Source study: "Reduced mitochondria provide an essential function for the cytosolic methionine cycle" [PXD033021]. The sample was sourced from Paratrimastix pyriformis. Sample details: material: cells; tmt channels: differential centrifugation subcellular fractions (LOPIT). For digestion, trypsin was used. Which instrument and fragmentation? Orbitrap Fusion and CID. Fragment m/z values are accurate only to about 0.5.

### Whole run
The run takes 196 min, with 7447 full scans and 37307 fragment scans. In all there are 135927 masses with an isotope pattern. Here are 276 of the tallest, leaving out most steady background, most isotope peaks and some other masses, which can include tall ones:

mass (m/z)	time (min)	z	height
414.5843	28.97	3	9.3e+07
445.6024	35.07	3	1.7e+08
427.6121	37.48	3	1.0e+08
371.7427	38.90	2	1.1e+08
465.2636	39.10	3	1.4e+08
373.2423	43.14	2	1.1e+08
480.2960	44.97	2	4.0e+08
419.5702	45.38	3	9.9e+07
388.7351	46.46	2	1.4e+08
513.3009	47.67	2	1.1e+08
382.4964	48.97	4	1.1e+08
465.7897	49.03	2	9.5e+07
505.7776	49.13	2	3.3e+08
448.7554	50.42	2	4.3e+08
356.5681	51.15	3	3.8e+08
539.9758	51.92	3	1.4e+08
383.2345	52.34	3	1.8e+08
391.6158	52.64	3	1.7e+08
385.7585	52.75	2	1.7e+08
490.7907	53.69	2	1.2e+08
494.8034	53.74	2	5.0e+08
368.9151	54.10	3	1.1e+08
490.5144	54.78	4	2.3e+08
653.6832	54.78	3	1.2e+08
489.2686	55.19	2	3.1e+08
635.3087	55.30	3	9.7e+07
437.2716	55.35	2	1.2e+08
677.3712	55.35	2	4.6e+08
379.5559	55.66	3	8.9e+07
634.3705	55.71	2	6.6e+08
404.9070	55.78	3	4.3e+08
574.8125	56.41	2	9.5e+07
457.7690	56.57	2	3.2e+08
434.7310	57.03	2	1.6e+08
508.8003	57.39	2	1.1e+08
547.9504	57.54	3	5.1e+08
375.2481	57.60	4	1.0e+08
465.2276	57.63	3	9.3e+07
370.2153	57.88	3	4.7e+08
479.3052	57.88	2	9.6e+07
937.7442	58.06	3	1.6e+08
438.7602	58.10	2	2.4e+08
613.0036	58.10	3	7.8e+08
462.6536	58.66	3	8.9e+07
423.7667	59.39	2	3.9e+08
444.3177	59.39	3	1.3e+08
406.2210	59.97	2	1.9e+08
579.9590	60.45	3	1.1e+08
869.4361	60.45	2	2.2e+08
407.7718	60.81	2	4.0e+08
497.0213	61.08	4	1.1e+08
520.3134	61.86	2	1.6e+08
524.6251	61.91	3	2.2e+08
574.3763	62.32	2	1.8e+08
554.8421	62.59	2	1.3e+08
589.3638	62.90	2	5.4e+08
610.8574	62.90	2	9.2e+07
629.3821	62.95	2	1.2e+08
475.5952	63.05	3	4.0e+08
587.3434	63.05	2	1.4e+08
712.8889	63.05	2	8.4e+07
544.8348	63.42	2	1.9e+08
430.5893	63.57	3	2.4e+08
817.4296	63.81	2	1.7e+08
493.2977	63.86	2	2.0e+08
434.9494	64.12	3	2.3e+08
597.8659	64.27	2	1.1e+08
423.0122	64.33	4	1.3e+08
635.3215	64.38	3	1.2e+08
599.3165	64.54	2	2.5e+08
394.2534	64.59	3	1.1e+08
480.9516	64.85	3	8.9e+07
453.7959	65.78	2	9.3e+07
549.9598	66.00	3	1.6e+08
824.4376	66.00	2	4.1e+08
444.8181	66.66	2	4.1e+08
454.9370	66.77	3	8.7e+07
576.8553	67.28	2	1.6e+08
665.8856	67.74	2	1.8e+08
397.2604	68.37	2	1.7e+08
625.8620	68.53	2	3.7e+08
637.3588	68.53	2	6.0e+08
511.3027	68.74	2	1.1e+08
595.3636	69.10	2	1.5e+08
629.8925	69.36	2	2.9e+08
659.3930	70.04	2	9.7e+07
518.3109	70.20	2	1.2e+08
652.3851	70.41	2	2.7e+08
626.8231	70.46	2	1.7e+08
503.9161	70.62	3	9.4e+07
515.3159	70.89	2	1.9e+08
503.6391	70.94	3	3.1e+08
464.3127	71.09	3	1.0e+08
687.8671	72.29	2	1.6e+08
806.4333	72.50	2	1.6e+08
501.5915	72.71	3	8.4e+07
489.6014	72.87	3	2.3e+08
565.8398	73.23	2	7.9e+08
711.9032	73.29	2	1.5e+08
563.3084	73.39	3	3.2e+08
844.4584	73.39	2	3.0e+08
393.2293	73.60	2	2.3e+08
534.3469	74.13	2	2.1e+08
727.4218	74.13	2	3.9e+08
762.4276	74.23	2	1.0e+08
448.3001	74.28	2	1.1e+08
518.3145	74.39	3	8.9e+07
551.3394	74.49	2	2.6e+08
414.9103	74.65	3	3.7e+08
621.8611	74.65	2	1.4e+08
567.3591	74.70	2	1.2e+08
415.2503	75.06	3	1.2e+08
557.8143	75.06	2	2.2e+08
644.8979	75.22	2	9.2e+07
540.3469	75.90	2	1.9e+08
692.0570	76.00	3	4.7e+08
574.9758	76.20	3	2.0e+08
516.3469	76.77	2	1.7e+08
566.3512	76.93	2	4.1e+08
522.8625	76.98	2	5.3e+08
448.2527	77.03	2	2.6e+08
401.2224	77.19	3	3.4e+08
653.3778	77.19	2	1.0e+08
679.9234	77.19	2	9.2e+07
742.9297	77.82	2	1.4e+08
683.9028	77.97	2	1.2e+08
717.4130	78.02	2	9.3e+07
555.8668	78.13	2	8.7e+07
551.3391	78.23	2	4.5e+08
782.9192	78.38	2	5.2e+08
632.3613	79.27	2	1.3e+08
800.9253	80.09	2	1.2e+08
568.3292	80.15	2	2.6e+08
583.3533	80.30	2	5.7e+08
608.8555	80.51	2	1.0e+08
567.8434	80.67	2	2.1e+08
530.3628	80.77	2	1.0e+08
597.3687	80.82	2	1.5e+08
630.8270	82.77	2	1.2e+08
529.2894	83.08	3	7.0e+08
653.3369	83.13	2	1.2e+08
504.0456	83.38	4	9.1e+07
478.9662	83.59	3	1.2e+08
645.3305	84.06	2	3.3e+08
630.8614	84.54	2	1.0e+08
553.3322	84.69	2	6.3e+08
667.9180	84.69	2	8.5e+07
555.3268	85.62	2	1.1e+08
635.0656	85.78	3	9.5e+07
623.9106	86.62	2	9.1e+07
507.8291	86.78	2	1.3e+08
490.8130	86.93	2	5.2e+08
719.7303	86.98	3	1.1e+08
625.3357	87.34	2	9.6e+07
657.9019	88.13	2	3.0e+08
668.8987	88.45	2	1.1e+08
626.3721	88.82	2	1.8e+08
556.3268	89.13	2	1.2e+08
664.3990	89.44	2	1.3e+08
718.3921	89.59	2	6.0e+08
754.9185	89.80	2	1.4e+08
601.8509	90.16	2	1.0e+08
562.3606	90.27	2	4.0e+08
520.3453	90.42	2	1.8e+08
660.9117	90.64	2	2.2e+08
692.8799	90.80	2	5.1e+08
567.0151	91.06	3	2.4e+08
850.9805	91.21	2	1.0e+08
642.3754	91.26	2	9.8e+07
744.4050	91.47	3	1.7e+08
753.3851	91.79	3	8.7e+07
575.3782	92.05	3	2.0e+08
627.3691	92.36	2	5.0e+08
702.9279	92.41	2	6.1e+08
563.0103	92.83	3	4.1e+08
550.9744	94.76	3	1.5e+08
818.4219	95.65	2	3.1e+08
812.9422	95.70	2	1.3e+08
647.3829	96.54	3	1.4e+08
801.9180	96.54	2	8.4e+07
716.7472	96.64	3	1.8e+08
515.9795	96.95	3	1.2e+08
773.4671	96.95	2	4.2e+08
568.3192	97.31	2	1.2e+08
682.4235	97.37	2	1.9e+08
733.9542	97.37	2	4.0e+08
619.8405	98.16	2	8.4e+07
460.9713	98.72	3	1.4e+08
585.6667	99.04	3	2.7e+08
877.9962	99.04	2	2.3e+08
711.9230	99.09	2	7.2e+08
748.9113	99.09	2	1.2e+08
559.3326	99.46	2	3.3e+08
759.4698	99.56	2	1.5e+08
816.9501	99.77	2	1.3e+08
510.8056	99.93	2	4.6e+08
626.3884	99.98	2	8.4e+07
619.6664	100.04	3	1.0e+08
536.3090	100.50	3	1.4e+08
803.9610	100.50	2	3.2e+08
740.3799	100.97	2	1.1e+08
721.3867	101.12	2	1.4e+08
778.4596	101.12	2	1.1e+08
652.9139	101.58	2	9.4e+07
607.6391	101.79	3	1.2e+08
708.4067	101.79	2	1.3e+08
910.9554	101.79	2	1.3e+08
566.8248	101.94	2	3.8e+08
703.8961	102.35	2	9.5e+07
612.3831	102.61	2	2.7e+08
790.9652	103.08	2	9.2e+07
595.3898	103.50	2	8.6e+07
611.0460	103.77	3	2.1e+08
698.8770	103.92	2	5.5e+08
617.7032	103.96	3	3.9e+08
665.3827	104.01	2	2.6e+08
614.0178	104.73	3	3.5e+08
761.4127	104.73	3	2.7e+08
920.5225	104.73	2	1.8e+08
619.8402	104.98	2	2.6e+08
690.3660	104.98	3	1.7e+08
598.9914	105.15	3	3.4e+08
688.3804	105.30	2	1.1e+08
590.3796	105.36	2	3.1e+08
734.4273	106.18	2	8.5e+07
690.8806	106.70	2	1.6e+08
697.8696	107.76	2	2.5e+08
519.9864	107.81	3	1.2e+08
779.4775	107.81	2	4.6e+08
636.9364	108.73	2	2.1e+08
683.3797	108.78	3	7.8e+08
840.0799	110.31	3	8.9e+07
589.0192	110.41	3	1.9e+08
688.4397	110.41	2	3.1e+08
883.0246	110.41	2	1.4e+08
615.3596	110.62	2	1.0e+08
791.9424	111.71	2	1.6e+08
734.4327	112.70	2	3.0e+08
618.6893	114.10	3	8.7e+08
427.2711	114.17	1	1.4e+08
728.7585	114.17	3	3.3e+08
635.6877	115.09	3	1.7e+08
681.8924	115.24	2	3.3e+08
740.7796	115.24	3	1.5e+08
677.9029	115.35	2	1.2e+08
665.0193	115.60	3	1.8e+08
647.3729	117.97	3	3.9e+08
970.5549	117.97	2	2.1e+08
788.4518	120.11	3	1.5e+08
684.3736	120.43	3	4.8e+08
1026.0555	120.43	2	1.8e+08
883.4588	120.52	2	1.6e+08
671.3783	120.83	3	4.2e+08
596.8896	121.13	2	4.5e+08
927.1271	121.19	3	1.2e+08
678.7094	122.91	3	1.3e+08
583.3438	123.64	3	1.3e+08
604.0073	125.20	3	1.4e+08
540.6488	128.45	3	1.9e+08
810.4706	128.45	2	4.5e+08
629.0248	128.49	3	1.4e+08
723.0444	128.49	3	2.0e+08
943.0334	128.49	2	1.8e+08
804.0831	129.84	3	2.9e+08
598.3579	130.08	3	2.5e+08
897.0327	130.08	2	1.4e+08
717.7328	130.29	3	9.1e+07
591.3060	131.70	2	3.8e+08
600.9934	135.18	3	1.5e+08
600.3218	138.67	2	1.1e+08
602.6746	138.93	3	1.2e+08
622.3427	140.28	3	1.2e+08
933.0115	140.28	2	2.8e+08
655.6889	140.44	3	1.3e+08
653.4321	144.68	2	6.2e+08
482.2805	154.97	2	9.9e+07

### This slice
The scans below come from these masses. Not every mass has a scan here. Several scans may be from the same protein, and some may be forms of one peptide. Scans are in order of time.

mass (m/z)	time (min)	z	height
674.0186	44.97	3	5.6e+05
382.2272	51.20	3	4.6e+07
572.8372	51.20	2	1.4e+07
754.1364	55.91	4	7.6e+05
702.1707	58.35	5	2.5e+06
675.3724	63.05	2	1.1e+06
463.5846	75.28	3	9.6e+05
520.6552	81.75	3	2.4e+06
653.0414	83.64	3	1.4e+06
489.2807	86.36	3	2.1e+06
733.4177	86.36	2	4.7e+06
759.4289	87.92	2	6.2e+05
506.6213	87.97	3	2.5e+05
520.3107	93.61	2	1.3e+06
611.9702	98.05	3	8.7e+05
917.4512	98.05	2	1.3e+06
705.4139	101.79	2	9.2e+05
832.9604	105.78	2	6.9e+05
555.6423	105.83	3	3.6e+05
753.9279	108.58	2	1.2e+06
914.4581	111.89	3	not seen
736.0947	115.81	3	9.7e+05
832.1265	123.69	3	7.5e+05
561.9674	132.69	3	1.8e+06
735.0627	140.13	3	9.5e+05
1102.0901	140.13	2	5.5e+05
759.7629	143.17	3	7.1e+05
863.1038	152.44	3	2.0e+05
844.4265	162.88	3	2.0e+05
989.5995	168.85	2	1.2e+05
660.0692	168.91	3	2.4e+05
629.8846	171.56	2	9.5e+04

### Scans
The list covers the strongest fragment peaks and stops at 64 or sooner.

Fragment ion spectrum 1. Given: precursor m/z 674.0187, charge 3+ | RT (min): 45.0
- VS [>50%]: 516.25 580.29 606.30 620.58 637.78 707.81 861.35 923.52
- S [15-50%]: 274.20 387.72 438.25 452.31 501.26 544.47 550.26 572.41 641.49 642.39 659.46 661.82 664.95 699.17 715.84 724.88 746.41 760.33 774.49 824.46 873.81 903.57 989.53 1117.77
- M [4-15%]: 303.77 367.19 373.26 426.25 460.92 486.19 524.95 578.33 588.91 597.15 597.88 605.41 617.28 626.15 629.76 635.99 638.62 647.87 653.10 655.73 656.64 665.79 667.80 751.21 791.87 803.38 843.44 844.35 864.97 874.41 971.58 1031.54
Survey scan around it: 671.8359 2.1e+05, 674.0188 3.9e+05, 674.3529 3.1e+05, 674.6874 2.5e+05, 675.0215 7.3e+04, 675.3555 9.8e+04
Fragment annotation: y2 +VR (274.20) | y3 +V (373.26) | y4 +Q (501.26) | y5 +A (572.41) | y7 +SS (746.41) | y8 +D (861.35) | y9 +Q (989.53) | y13++ (707.81) | y15++ +PA (791.87) | b1 +[+229.1629]-H (367.19) | b2 +A (438.25) | b4 +PA (606.30) | b4++ (303.77) | b6 +PA (774.49) | b6++ (387.72) | b7 +E (903.57) | b7++ (452.31) | b8 +Q (1031.54) | b8++ (516.25) | b9++ +Q (580.29) | b10++ +D (637.78) | b12++ +SS (724.88) | b13++ +A (760.33) | b14++ +Q (824.46) | b15++ +V (873.81) | b16++ +V (923.52) | y9-H2O (971.58) | b12-H2O++ (715.84) | b15-H2O++ (864.97) | a4 (578.33) | y6 or y12++ (659.46)
Match: [+229.1629]-HAPAPAEQQDSSAQVVR 99%

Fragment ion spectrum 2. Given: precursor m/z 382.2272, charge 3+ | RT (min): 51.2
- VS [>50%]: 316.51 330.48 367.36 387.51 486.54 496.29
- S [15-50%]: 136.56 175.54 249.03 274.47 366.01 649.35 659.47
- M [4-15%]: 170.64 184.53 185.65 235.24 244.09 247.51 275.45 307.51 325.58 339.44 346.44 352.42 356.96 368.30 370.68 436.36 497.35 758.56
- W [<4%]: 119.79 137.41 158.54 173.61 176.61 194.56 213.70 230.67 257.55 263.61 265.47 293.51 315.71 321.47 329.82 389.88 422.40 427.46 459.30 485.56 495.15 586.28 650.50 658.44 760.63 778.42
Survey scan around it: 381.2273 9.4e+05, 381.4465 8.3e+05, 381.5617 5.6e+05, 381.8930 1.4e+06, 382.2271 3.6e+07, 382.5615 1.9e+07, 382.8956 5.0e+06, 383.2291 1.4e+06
Fragment annotation: y1 +R (175.54) | y2 +V (274.47) | y3 +L (387.51) | y4 +V (486.54) | y4++ (244.09) | y5 +Y (649.35) | y5++ (325.58) | b1 +[+229.1629]-H (367.36) | b2 +E (496.29) | b2++ (249.03) | b3 +Y (659.47) | b3++ (330.48) | b4 +V (758.56) | b5++ +L (436.36) | a1 (339.44) | b1 13C (368.30) | b2 13C (497.35) | y5 13C (650.50)
Match: [+229.1629]-HEYVLVR 99%

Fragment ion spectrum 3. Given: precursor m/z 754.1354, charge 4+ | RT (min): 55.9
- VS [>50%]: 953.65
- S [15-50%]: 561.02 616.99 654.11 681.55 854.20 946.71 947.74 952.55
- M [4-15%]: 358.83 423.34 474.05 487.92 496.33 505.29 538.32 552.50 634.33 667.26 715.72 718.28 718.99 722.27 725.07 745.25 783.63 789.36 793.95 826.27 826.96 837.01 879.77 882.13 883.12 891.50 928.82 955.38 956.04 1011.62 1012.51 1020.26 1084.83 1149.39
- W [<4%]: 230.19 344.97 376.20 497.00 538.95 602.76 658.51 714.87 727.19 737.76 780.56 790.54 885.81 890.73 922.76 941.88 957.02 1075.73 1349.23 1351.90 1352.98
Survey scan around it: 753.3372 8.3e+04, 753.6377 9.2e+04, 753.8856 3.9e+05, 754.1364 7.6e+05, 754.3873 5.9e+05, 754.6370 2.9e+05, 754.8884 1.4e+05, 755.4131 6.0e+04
Fragment annotation: y1 +K[+229.1629] (376.20) | y2 +E (505.29) | y3 +E (634.33) | y4++ +K[+229.1629] (496.33) | y5++ +E (561.02) | y7++ +GE (654.11) | y8++ +E (718.28) | y12++ (955.38) | y13++ +E (1020.26) | b2++ +[+229.1629]-K[+229.1629]E (358.83) | b3++ +E (423.34) | b4++ +E (487.92) | b5++ +E (552.50) | b6++ +E (616.99) | b7++ +E (681.55) | b8++ +S (725.07) | b9++ +E (789.36) | b10++ +E (854.20) | b13++ +GEE (1011.62) | b15+++ +K[+229.1629]E (837.01) | b16+++ +E (879.77)
Match: [+229.1629]-K[+229.1629]EEEEEESEEGEEK[+229.1629]EEK[+229.1629] isolated at M+1 99%

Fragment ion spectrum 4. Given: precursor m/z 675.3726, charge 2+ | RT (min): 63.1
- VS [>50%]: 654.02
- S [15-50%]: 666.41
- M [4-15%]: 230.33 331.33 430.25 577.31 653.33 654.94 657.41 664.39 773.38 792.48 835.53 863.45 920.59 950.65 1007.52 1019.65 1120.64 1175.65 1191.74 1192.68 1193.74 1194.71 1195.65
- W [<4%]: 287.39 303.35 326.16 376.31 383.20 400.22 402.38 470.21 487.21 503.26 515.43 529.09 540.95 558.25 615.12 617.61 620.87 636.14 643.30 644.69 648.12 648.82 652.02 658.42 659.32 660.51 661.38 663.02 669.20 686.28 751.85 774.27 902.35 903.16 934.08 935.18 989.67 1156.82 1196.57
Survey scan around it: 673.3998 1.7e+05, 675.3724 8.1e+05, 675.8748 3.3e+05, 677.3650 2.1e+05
Fragment annotation: y4 (400.22) | y5 +S (487.21) | y6 +A (558.25) | y8 +SQ (773.38) | y9 +F (920.59) | y10 +V (1019.65) | b1 +[+229.1629]-T (331.33) | b2 +V (430.25) | b3 +F (577.31) | b4 +S (664.39) | b5 +Q (792.48) | b6 +A (863.45) | b7 +S (950.65) | b8 +G (1007.52) | b10 +PA (1175.65) | y3-NH3 (326.16) | y4-NH3 (383.20) | b8-H2O (989.67) | a2 (402.38) | a6 (835.53) | precursor-H2O++ (666.41) | y8 13C (774.27)
Match: [+229.1629]-TVFSQASGPAR 99%

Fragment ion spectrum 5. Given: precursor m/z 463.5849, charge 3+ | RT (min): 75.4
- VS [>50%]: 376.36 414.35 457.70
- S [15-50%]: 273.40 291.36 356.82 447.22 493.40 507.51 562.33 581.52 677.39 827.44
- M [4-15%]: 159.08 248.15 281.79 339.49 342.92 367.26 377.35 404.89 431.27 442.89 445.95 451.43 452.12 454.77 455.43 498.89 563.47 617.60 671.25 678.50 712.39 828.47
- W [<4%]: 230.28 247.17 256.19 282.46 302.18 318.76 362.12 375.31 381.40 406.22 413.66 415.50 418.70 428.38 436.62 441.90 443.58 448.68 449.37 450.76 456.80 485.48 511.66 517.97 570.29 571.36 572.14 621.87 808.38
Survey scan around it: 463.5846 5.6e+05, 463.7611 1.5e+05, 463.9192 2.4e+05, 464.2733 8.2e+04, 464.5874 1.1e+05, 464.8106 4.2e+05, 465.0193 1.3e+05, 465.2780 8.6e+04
Fragment annotation: y1 +K[+229.1629] (376.36) | y2 +W (562.33) | y2++ (281.79) | y3 +D (677.39) | y4 +M (808.38) | y4++ (404.89) | b1 +[+229.1629]-H (367.26) | b3++ +VD (291.36) | b4 +M (712.39) | b4++ (356.82) | b5 +D (827.44) | b5++ (414.35) | b6++ +W (507.51) | precursor-H2O+++ (457.70) | immonium W (159.08) | y1 13C (377.35) | y2 13C (563.47) | y3 13C (678.50) | b5 13C (828.47)
Match: [+229.1629]-HVDMDWK[+229.1629] 95%

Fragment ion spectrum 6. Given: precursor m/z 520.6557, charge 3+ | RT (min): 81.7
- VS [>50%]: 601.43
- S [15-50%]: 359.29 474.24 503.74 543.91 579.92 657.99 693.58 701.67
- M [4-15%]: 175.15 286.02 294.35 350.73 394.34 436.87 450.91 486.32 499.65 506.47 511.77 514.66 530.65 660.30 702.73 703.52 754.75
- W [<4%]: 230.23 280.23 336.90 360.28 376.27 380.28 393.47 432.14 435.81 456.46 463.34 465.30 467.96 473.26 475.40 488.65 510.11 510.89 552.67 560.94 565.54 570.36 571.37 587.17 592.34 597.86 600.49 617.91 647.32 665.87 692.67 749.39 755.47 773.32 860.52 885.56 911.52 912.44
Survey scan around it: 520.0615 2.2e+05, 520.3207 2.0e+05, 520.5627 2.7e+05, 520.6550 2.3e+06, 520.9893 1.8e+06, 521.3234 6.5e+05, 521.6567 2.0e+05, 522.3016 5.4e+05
Fragment annotation: y1 +R (175.15) | y3 +IA (359.29) | y4 +D (474.24) | y6 +AD (660.30) | y7 +I (773.32) | y8 +S (860.52) | b3++ +[+229.1629]-K[+229.1629]LS (394.34) | b5++ +IA (486.32) | b6++ +D (543.91) | b7++ +D (601.43) | b8++ +I (657.99) | b9++ +A (693.58) | y3 13C (360.28) | y4 13C (475.40)
Match: [+229.1629]-K[+229.1629]LSIADDIAR 99%

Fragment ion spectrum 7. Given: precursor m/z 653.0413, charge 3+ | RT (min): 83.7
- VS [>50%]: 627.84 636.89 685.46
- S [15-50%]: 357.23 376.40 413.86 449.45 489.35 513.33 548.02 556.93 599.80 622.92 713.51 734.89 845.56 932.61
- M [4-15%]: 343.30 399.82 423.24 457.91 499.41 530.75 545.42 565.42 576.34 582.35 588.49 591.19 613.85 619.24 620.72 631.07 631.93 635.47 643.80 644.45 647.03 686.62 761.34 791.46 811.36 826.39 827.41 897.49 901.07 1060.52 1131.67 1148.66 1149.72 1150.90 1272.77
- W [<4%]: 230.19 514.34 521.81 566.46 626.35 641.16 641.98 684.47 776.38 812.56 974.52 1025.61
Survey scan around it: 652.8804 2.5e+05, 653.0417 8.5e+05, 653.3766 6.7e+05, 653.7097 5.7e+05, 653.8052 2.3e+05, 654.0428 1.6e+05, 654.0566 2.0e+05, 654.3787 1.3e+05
Fragment annotation: y1 +K[+229.1629] (376.40) | y2 +L (489.35) | y3 +V (588.49) | y4 +P (685.46) | y4++ (343.30) | y5 +C[+57.0215] (845.56) | y5++ (423.24) | y6 +S (932.61) | y7 +Q (1060.52) | y7++ (530.75) | y8 +A (1131.67) | y9++ +I (622.92) | b3 +[+229.1629]-FAQ (576.34) | b4 +H (713.51) | b4++ (357.23) | b5 +I (826.39) | b5++ (413.86) | b6 +A (897.49) | b6++ (449.45) | b7 +Q (1025.61) | b7++ (513.33) | b8++ +S (556.93) | b9 +C[+57.0215] (1272.77) | b9++ (636.89) | b11++ +PV (734.89) | y9-H2O++ (613.85) | b8-H2O++ (548.02) | b9-H2O++ (627.84) | y4 13C (686.62) | b5 13C (827.41)
Match: [+229.1629]-FAQHIAQSC[+57.0215]PVLK[+229.1629] 99%

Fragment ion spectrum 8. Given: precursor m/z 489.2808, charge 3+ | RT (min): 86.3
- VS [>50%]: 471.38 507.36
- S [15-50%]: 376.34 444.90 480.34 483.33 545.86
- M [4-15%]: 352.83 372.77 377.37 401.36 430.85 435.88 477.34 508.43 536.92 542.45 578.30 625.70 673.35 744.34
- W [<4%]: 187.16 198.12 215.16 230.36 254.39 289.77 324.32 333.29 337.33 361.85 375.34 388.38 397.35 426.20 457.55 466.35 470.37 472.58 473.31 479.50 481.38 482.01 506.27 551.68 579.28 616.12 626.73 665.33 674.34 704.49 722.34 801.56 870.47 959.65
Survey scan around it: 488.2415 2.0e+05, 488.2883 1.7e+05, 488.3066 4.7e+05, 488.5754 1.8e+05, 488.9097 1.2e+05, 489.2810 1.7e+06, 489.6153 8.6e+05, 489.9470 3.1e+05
Fragment annotation: y1 +K[+229.1629] (376.34) | y2 +M (507.36) | y3 +A (578.30) | y4++ +S (333.29) | y5 +G (722.34) | y5++ (361.85) | b4 (542.45) | b5 +M (673.35) | b6 +A (744.34) | b6++ (372.77) | b7 +G (801.56) | b7++ (401.36) | b8++ +S (444.90) | b9 +A (959.65) | b9++ (480.34) | b10++ +M (545.86) | y5-H2O++ (352.83) | b8-H2O (870.47) | b8-H2O++ (435.88) | b9-H2O++ (471.38) | b10-H2O++ (536.92) | precursor-H2O+++ (483.33) | y1 13C (377.37) | y2 13C (508.43) | y3 13C (579.28) | b5 13C (674.34)
Match: [+229.1629]-LAAGMAGSAMK[+229.1629] 99%

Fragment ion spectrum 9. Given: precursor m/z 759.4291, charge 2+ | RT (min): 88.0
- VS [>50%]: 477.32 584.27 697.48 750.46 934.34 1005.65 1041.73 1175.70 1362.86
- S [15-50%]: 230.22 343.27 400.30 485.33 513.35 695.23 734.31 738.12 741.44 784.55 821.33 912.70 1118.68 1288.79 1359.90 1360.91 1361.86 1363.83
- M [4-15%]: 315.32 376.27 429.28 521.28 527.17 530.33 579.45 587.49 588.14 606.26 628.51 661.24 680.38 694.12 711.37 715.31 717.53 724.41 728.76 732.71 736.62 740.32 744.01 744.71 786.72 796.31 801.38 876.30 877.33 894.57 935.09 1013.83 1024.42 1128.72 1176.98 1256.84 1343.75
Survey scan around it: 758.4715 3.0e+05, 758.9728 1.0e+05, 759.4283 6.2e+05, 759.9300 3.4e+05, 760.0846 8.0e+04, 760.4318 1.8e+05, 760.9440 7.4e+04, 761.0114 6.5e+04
Fragment annotation: y4 (477.32) | y5 +E (606.26) | y6 +Q (734.31) | y7 +S (821.33) | y8 +L (934.34) | y9 +A (1005.65) | y10 +L (1118.68) | y11 +G (1175.70) | b1 +[+229.1629]-L (343.27) | b2 +G (400.30) | b3 +L (513.35) | b4 +A (584.27) | b5 +L (697.48) | b6 +S (784.55) | b7 +Q (912.70) | b8 +E (1041.73) | b9 +S (1128.72) | b10 +Q (1256.84) | b11 +S (1343.75) | y11-H2O++ (579.45) | b5-NH3 (680.38) | b7-H2O (894.57) | b8-NH3 (1024.42) | a1 (315.32) | a3 (485.33) | precursor-H2O++ (750.46)
Match: [+229.1629]-LGLALSQESQSR 99%

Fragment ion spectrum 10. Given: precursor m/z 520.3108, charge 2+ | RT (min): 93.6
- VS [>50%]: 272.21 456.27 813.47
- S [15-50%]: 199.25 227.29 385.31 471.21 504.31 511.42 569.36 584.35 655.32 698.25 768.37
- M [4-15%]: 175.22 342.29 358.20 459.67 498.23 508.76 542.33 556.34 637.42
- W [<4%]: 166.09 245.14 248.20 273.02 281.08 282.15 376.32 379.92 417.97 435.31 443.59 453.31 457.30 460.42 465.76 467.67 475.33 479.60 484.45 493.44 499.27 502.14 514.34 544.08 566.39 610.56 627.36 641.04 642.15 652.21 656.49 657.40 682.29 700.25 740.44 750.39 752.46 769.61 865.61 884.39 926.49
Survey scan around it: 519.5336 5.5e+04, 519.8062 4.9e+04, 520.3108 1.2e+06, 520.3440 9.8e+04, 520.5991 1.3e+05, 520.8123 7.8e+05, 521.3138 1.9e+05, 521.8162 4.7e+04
Fragment annotation: y1 +R (175.22) | y2 +P (272.21) | y3 +I (385.31) | y4 +A (456.27) | y5 +L (569.36) | y6 +E (698.25) | y7 +D (813.47) | y8 +I (926.49) | b2 +LI (227.29) | b3 +D (342.29) | b4 +E (471.21) | b5 +L (584.35) | b6 +A (655.32) | b7 +I (768.37) | b8 +P (865.61) | b5-H2O (566.39) | b6-H2O (637.42) | b7-H2O (750.39) | a2 (199.25) | a5 (556.34) | a6 (627.36) | a7 (740.44) | precursor-H2O++ (511.42) | y4 13C (457.30) | b6 13C (656.49)
Match: LIDELAIPR 99%

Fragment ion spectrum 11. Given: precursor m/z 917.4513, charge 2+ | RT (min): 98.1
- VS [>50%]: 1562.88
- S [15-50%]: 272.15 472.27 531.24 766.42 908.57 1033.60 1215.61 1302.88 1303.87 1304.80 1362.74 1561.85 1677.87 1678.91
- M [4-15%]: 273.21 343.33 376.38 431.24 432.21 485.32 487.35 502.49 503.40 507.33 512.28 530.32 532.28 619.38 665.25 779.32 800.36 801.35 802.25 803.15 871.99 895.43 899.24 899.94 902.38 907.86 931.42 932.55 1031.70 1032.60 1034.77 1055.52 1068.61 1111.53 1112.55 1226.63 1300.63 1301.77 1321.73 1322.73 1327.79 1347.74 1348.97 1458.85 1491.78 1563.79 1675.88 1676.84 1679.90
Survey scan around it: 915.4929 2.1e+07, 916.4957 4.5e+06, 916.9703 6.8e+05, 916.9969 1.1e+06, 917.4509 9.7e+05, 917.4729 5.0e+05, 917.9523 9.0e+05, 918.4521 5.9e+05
Fragment annotation: y1 +K[+229.1629] (376.38) | y2 +M (507.33) | y4 +GT (665.25) | y5 +T (766.42) | y6 +E (895.43) | y7 +C[+57.0215] (1055.52) | y8 +C[+57.0215] (1215.61) | y9 +F (1362.74) | y10 +E (1491.78) | b1 +[+229.1629]-L (343.33) | b2 +E (472.27) | b3 +F (619.38) | b4 +C[+57.0215] (779.32) | b6 +C[+57.0215]E (1068.61) | b8 +TG (1226.63) | b9 +T (1327.79) | b10 +M (1458.85) | precursor-H2O++ (908.57)
Match: [+229.1629]-LEFC[+57.0215]C[+57.0215]ETGTMK[+229.1629] 99%

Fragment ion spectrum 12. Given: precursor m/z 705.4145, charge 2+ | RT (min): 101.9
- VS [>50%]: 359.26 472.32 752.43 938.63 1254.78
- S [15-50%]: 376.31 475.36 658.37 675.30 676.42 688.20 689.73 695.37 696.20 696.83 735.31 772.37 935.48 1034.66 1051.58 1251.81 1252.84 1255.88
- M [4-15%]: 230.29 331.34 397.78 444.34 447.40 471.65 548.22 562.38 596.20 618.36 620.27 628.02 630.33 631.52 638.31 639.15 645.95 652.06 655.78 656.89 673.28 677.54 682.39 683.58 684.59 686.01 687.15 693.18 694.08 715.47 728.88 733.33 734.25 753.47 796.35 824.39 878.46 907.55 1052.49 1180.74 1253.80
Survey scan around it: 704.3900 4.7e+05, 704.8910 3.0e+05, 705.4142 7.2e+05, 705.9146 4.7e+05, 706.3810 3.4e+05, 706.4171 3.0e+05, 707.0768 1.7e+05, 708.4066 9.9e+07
Fragment annotation: y1 +K[+229.1629] (376.31) | y2 +V (475.36) | y3 +Y (638.31) | y4 +G (695.37) | y5 +G (752.43) | y6 +W (938.63) | y7 +I (1051.58) | b1 +[+229.1629]-E (359.26) | b2 +I (472.32) | b3 +W (658.37) | b4 +G (715.47) | b5 +G (772.37) | b6 +Y (935.48) | b7 +V (1034.66) | a1 (331.34) | a2 (444.34) | a3 (630.33) | a6 (907.55) | precursor-H2O++ (696.83) | y3 13C (639.15) | y5 13C (753.47) | y7 13C (1052.49)
Match: [+229.1629]-EIWGGYVK[+229.1629] 99%

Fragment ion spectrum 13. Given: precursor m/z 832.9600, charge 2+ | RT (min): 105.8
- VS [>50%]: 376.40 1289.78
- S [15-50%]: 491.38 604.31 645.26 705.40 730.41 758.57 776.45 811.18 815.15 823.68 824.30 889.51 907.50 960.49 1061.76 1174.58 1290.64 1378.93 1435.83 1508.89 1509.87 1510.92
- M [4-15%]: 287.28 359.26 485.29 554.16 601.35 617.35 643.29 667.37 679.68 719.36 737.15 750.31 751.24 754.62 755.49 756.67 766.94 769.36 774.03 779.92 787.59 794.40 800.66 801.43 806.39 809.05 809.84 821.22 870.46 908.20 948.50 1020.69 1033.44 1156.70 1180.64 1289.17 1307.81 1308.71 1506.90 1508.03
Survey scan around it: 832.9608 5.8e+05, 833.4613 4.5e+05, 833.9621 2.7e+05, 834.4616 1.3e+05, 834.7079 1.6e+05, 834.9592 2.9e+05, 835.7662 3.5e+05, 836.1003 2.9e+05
Fragment annotation: y1 +K[+229.1629] (376.40) | y2 +D (491.38) | y3 +I (604.31) | y4 +T (705.40) | y5 +A (776.45) | y6 +M (907.50) | y7 +L (1020.69) | y8 +C[+57.0215] (1180.64) | y10 +PT (1378.93) | b1 +[+229.1629]-G (287.28) | b3 +PT (485.29) | b4 +C[+57.0215] (645.26) | b5 +L (758.57) | b6 +M (889.51) | b7 +A (960.49) | b8 +T (1061.76) | b9 +I (1174.58) | b10 +D (1289.78) | y1-NH3 (359.26) | b9-H2O (1156.70) | a4 (617.35) | precursor-H2O++ (823.68) | b10 13C (1290.64)
Match: [+229.1629]-GPTC[+57.0215]LMATIDK[+229.1629] 99%

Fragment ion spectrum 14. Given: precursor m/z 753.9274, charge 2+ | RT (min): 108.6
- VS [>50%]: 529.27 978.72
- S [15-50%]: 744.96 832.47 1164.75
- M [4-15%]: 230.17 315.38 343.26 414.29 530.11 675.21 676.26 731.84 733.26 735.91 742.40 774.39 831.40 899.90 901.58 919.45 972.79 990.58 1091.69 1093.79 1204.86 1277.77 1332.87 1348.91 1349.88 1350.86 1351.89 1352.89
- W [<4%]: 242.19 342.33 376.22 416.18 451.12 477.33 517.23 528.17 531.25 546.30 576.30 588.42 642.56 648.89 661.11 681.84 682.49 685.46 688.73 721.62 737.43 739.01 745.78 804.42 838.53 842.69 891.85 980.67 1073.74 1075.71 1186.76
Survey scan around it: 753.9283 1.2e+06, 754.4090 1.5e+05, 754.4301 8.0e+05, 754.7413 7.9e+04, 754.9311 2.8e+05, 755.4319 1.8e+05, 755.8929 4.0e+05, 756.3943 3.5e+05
Fragment annotation: y3 +LQR (416.18) | y4 +T (517.23) | y5 +A (588.42) | y6 +S (675.21) | y7 +V (774.39) | y8 +G (831.40) | y9 +F (978.72) | y10 +D (1093.79) | y11 +A (1164.75) | b1 +[+229.1629]-I (343.26) | b2 +A (414.29) | b3 +D (529.27) | b5 +FG (733.26) | b6 +V (832.47) | b7 +S (919.45) | b8 +A (990.58) | b9 +T (1091.69) | b10 +L (1204.86) | b11 +Q (1332.87) | b7-H2O (901.58) | b10-H2O (1186.76) | a1 (315.38) | precursor-H2O++ (744.96) | b3 13C (530.11)
Match: [+229.1629]-IADFGVSATLQR 99%

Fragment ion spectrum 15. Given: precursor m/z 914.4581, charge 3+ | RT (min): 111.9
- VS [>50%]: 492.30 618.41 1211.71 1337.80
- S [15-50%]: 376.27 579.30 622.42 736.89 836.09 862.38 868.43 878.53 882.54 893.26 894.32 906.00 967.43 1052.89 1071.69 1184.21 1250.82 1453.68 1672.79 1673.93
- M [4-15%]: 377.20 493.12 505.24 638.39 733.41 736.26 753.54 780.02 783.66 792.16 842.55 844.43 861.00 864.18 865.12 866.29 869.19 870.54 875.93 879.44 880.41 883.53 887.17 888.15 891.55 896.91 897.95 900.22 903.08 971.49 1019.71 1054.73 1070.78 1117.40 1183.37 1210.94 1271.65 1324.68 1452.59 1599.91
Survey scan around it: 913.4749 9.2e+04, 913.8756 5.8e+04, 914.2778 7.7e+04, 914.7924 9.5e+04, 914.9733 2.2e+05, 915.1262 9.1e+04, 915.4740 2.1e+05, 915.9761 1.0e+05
Fragment annotation: y1 +K[+229.1629] (376.27) | y3 +YV (638.39) | y4 +D (753.54) | y5 +D (868.43) | y6 +V (967.43) | y13++ (875.93) | b5 (878.53) | b8++ +LHD (622.42) | b11++ +VES (780.02) | b12++ +E (844.43) | b16++ (1052.89) | b9-H2O (1324.68) | b10-H2O (1453.68) | b10++ or y4-NH3 (736.26) | y8 or b18++ (1183.37) | y1 13C (377.20) | b5 13C (879.44)
Match: [+229.1629]-IYEQDLHDVESESVDDYVK[+229.1629] 98%

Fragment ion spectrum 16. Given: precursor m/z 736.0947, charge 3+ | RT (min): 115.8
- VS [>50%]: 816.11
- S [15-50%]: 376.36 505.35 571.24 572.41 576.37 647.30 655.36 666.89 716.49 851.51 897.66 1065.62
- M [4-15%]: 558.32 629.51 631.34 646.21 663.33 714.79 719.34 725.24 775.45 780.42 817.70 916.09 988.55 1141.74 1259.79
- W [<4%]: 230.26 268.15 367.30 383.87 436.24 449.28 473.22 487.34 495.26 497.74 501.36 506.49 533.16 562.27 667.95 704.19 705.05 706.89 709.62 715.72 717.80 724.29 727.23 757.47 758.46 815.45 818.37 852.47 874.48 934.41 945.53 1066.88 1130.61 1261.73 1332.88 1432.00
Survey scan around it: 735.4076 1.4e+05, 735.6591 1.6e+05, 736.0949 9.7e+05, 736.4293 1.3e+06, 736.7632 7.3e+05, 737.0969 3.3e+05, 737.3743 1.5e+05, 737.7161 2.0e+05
Fragment annotation: y1 +K[+229.1629] (376.36) | y2 +E (505.35) | y3 +A (576.37) | y4 +A (647.30) | y5 +Q (775.45) | y6 +V (874.48) | y7 +A (945.53) | y9 +PV (1141.74) | y9++ (571.24) | y11++ +PA (655.36) | b3 +[+229.1629]-ASI (501.36) | b4 +A (572.41) | b7 +PPM (897.66) | b9 +PA (1065.62) | b11 +PV (1261.73) | b12 +A (1332.88) | b12++ (666.89) | b13 +V (1432.00) | b13++ (716.49) | b15++ +QA (816.11) | b16++ +A (851.51) | b17++ +E (916.09) | y2-H2O (487.34) | y3-H2O (558.32) | y5-H2O (757.47) | y2 13C (506.49)
Match: [+229.1629]-ASIAPPMPAPVAVQAAEK[+229.1629] 99%

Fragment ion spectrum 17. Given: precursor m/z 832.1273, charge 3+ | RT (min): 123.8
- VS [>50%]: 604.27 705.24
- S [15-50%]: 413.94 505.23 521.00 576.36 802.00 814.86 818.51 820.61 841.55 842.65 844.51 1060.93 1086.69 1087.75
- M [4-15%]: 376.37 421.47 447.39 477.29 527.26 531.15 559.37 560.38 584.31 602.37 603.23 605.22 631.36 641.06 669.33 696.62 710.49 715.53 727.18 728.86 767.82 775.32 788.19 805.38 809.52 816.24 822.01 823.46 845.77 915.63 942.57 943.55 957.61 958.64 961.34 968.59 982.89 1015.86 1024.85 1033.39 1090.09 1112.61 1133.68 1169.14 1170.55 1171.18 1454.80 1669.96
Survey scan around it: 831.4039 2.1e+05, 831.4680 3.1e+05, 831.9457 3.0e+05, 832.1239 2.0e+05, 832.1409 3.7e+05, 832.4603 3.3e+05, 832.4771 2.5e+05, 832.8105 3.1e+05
Fragment annotation: y1 +K[+229.1629] (376.37) | y2 +A (447.39) | y3 +L (560.38) | y4 +A (631.36) | y6 +PI (841.55) | y6++ (421.47) | y7 +T (942.57) | b5 (775.32) | b7 +AD (961.34) | b10++ +VGY (641.06) | b11++ +G (669.33) | b18++ (1024.85) | y6-H2O (823.46) | y17-H2O++ (957.61) | b14-H2O++ (818.51) | y6 13C (842.65)
Match: [+229.1629]-EGM[+15.9949]LVADVGYGSQTPIALAK[+229.1629] 90%

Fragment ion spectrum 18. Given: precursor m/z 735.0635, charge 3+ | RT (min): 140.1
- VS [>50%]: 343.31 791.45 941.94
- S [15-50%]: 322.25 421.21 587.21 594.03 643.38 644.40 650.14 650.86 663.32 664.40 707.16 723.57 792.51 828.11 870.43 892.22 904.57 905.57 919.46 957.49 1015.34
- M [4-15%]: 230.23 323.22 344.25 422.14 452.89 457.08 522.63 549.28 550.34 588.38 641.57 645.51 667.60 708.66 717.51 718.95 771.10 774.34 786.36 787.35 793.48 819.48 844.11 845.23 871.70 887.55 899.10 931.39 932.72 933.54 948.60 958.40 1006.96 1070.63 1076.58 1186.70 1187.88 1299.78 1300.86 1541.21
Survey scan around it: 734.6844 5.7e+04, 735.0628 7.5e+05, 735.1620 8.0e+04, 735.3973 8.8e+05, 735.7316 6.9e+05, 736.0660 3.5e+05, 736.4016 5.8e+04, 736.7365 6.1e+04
Fragment annotation: y2 +FR (322.25) | y3 +V (421.21) | y4 +Q (549.28) | y5 +N (663.32) | y6 +Q (791.45) | y7 +L (904.57) | y7++ (452.89) | y12++ (667.60) | y17++ (931.39) | b1 +[+229.1629]-I (343.31) | b3 +PF (587.21) | b4 +G (644.40) | b6 +PE (870.43) | b7 +S (957.49) | b10 +GDG (1186.70) | b10++ (594.03) | b11 +L (1299.78) | b11++ (650.14) | b12++ +L (707.16) | b13++ +Q (771.10) | b14++ +N (828.11) | b15++ +Q (892.22) | b16++ +V (941.94) | b17++ +F (1015.34) | y6-NH3 (774.34) | y7-NH3 (887.55) | b11-H2O++ (641.57) | b16-H2O++ (932.72) | b5-H2O or y13-NH3++ (723.57) | y3 13C (422.14) | b3 13C (588.38) | b4 13C (645.51) | y5 13C (664.40) | y6 13C (792.51) | y7 13C (905.57) | b7 13C (958.40) | b10 13C (1187.88) | b11 13C (1300.86)
Match: [+229.1629]-IPFGPESGDGLLQNQVFR 99%

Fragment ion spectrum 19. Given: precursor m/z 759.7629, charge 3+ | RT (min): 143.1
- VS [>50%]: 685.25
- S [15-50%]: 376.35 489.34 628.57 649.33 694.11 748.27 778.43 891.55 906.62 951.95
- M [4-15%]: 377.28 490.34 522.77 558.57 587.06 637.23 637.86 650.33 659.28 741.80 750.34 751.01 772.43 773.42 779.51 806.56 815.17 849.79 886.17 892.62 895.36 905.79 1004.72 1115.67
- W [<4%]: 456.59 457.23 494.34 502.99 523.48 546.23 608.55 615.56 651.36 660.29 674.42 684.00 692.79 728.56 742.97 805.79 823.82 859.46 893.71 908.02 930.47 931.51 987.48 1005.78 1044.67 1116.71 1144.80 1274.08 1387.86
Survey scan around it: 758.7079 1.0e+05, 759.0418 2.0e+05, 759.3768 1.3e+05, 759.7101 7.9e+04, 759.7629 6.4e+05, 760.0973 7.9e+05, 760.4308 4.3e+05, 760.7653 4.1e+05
Fragment annotation: y1 +K[+229.1629] (376.35) | y2 +L (489.34) | y3 +C[+57.0215] (649.33) | y4 +E (778.43) | y5 +L (891.55) | y6 +I (1004.72) | y11++ (674.42) | b3 +[+229.1629]-ANM (546.23) | b4 +I (659.28) | b5 +I (772.43) | b6 +S (859.46) | b7 +A (930.47) | b9 +GG (1044.67) | b9++ (522.77) | b10 +A (1115.67) | b10++ (558.57) | b13++ +GTI (694.11) | b14++ +L (750.34) | b15++ +E (815.17) | b16++ +C[+57.0215] (895.36) | b17++ +L (951.95) | b12-H2O++ (628.57) | b13-H2O++ (685.25) | y1 13C (377.28) | y2 13C (490.34) | y3 13C (650.33) | b4 13C (660.29) | b5 13C (773.42) | y4 13C (779.51) | y5 13C (892.62) | y6 13C (1005.78) | b10 13C (1116.71)
Match: [+229.1629]-ANMIISAGGAGTILEC[+57.0215]LK[+229.1629] 99%

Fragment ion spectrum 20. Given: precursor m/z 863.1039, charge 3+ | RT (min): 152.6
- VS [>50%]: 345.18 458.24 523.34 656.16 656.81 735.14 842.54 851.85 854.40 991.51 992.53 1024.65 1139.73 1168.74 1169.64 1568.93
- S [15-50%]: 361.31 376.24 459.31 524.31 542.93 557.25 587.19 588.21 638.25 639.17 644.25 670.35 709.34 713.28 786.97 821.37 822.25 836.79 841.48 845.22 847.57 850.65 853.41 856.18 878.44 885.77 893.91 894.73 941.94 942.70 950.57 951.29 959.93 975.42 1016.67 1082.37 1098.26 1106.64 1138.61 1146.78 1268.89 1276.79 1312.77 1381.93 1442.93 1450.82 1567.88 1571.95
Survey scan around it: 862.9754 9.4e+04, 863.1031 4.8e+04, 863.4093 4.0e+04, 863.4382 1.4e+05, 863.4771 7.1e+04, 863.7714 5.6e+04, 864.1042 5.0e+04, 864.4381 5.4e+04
Fragment annotation: y1 +K[+229.1629] (376.24) | y2 +F (523.34) | y3 +D (638.25) | y4 +A (709.34) | y6 +C[+57.0215]F (1016.67) | y8 +ME (1276.79) | b6 (841.48) | b8++ +NE (542.93) | b10++ +QV (656.16) | b11 +M (1442.93) | b12 +E (1571.95) | b15++ +C[+57.0215]FA (975.42) | b17++ +DF (1106.64)
Match: [+229.1629]-AAVEQINEQVMEC[+57.0215]FADFK[+229.1629] 90%

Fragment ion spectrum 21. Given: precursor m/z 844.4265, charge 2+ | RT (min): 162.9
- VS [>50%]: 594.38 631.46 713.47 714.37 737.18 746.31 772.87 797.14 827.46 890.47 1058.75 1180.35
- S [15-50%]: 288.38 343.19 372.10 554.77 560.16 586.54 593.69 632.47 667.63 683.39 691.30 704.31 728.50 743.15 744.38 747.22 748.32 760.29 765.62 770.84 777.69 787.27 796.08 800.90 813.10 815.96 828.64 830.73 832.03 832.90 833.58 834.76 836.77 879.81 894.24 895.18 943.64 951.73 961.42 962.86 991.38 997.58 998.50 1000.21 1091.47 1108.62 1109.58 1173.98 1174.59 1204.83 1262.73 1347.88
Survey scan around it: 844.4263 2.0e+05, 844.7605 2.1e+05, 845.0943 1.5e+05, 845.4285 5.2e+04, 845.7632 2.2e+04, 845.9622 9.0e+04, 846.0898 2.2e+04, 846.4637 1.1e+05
Fragment annotation: none made
Match: no reliable match

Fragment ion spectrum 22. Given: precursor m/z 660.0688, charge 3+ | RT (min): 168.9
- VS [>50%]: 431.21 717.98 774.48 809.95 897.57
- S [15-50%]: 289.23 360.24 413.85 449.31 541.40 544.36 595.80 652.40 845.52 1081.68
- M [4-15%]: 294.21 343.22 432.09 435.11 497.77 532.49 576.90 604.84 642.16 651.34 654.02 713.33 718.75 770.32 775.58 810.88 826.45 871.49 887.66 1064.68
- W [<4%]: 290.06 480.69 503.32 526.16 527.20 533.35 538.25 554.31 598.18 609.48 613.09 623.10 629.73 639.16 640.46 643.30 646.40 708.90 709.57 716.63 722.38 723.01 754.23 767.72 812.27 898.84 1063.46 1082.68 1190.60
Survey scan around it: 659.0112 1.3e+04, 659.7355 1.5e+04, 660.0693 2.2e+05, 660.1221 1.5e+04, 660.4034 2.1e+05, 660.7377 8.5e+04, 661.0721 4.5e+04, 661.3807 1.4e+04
Fragment annotation: y2 +NR (289.23) | y3 +A (360.24) | y4 +A (431.21) | y5 +L (544.36) | y8 +TLL (871.49) | y10 +PL (1081.68) | y10++ (541.40) | y11++ +A (576.90) | b3 +[+229.1629]-ESG (503.32) | b5 +PI (713.33) | b6 +L (826.45) | b6++ (413.85) | b7 +A (897.57) | b7++ (449.31) | b8++ +P (497.77) | b9++ +L (554.31) | b10++ +T (604.84) | b12++ +LL (717.98) | b13++ +L (774.48) | b14++ +A (809.95) | b15++ +A (845.52) | y3-NH3 (343.22) | y10-NH3 (1064.68) | y10-H2O++ (532.49) | b10-H2O++ (595.80) | b11-H2O++ (652.40) | y4 13C (432.09) | y10 13C (1082.68)
Match: [+229.1629]-ESGPILAPLTLLLAANR 99%

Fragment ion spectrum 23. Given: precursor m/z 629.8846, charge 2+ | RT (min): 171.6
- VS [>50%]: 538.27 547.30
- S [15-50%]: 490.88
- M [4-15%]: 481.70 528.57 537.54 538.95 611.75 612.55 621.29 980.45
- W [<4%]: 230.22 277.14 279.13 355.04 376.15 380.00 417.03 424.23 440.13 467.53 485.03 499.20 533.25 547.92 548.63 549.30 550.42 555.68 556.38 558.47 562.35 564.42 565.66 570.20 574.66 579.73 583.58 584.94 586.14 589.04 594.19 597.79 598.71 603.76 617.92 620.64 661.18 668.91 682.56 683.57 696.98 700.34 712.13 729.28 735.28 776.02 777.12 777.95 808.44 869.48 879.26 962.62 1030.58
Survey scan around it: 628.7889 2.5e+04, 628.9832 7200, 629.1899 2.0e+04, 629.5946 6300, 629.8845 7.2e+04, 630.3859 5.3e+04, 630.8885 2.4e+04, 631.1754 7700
Fragment annotation: y2 +LF (279.13) | y5 +IAT (564.42) | b3 +[+229.1629]-APS (485.03) | b6 +LPI (808.44) | b8 +AT (980.45)
Match: [+229.1629]-APSLPIATLF 80%

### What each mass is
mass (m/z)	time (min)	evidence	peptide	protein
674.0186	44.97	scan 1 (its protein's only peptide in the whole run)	[+229.1629]-HAPAPAEQQDSSAQVVR	CUE domain-containing protein (A0ABQ8UCK1) (rests on one peptide)
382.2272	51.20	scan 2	[+229.1629]-HEYVLVR	Uncharacterized protein (A0ABQ8UFF5)
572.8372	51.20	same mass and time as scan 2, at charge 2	[+229.1629]-HEYVLVR	Uncharacterized protein (A0ABQ8UFF5)
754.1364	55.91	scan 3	[+229.1629]-K[+229.1629]EEEEEESEEGEEK[+229.1629]EEK[+229.1629] isolated at M+1	Uncharacterized protein (A0ABQ8UFF5)
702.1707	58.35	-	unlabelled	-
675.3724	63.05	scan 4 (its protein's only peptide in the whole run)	[+229.1629]-TVFSQASGPAR	Histone-lysine N-methyltransferase SETD7 (A0ABQ8USH6) (rests on one peptide)
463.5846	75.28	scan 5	[+229.1629]-HVDMDWK[+229.1629]	Serine/threonine-protein kinase 4 (A0ABQ8UKB5)
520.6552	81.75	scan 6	[+229.1629]-K[+229.1629]LSIADDIAR	UDP-N-acetylglucosamine transferase subunit ALG13 (A0ABQ8UWP5)
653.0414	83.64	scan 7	[+229.1629]-FAQHIAQSC[+57.0215]PVLK[+229.1629]	Uncharacterized protein (A0ABQ8UW39)
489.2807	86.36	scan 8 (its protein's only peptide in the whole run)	[+229.1629]-LAAGMAGSAMK[+229.1629]	Secretory carrier membrane protein (A0ABQ8UYY1) (rests on one peptide)
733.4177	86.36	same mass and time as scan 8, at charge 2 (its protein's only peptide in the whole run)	[+229.1629]-LAAGMAGSAMK[+229.1629]	Secretory carrier membrane protein (A0ABQ8UYY1) (rests on one peptide)
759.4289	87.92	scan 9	[+229.1629]-LGLALSQESQSR	mRNA 5'-phosphatase (A0ABQ8UN10)
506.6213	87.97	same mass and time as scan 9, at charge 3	[+229.1629]-LGLALSQESQSR	mRNA 5'-phosphatase (A0ABQ8UN10)
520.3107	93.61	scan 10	LIDELAIPR	Uncharacterized protein (A0ABQ8UFF5)
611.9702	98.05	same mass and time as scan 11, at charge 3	[+229.1629]-LEFC[+57.0215]C[+57.0215]ETGTMK[+229.1629]	Uncharacterized protein (A0ABQ8UW39)
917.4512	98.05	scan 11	[+229.1629]-LEFC[+57.0215]C[+57.0215]ETGTMK[+229.1629]	Uncharacterized protein (A0ABQ8UW39)
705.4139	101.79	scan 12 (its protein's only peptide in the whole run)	[+229.1629]-EIWGGYVK[+229.1629]	histone acetyltransferase (A0ABQ8UGN5) (rests on one peptide)
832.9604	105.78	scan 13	[+229.1629]-GPTC[+57.0215]LMATIDK[+229.1629]	Serine/threonine-protein kinase 4 (A0ABQ8UKB5)
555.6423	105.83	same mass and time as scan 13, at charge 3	[+229.1629]-GPTC[+57.0215]LMATIDK[+229.1629]	Serine/threonine-protein kinase 4 (A0ABQ8UKB5)
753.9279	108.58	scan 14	[+229.1629]-IADFGVSATLQR	Serine/threonine-protein kinase 4 (A0ABQ8UKB5)
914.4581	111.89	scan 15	[+229.1629]-IYEQDLHDVESESVDDYVK[+229.1629]	Vps52 (A0ABQ8UE80)
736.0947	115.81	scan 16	[+229.1629]-ASIAPPMPAPVAVQAAEK[+229.1629]	Vps52 (A0ABQ8UE80)
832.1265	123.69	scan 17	[+229.1629]-EGM[+15.9949]LVADVGYGSQTPIALAK[+229.1629]	Serine/threonine-protein kinase 4 (A0ABQ8UKB5)
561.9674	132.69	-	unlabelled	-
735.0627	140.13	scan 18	[+229.1629]-IPFGPESGDGLLQNQVFR	mRNA 5'-phosphatase (A0ABQ8UN10)
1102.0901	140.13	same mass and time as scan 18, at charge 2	[+229.1629]-IPFGPESGDGLLQNQVFR	mRNA 5'-phosphatase (A0ABQ8UN10)
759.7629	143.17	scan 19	[+229.1629]-ANMIISAGGAGTILEC[+57.0215]LK[+229.1629]	UDP-N-acetylglucosamine transferase subunit ALG13 (A0ABQ8UWP5)
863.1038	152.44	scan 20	[+229.1629]-AAVEQINEQVMEC[+57.0215]FADFK[+229.1629]	Vps52 (A0ABQ8UE80)
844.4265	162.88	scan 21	unlabelled	-
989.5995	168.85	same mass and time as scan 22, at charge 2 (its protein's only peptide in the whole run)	[+229.1629]-ESGPILAPLTLLLAANR	F-box domain-containing protein (A0ABQ8UN40) (rests on one peptide)
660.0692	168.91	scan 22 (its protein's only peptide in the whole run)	[+229.1629]-ESGPILAPLTLLLAANR	F-box domain-containing protein (A0ABQ8UN40) (rests on one peptide)
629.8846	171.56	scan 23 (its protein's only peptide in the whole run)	[+229.1629]-APSLPIATLF (uncertain)	RNA recognition motif (A0ABQ8UZQ8), if the peptide is right (rests on one peptide)

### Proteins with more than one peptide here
- Scans 2, 3 and 10: 3 peptides of Uncharacterized protein (PAPYR_6373, A0ABQ8UFF5). These scans cover residues 128-144, 155-161 and 228-236 of its 273 residues.
- Scans 5, 13, 14 and 17: 4 peptides of Serine/threonine-protein kinase 4 (PAPYR_4409, A0ABQ8UKB5). These scans cover residues 155-166, 278-288, 2332-2338 and 2402-2421 of its 2547 residues.
- Scans 6 and 19: 2 peptides of UDP-N-acetylglucosamine transferase subunit ALG13 (PAPYR_1923, A0ABQ8UWP5). These scans cover residues 65-92 of its 965 residues.
- Scans 7 and 11: 2 peptides of Uncharacterized protein (PAPYR_690, A0ABQ8UW39). These scans cover residues 83-93 and 193-205 of its 339 residues.
- Scans 9 and 18: 2 peptides of mRNA 5'-phosphatase (PAPYR_3204, A0ABQ8UN10). These scans cover residues 11-28 and 46-57 of its 323 residues.
- Scans 15, 16 and 20: 3 peptides of Vps52 (PAPYR_7985, A0ABQ8UE80). These scans cover residues 49-67, 434-451 and 796-813 of its 869 residues.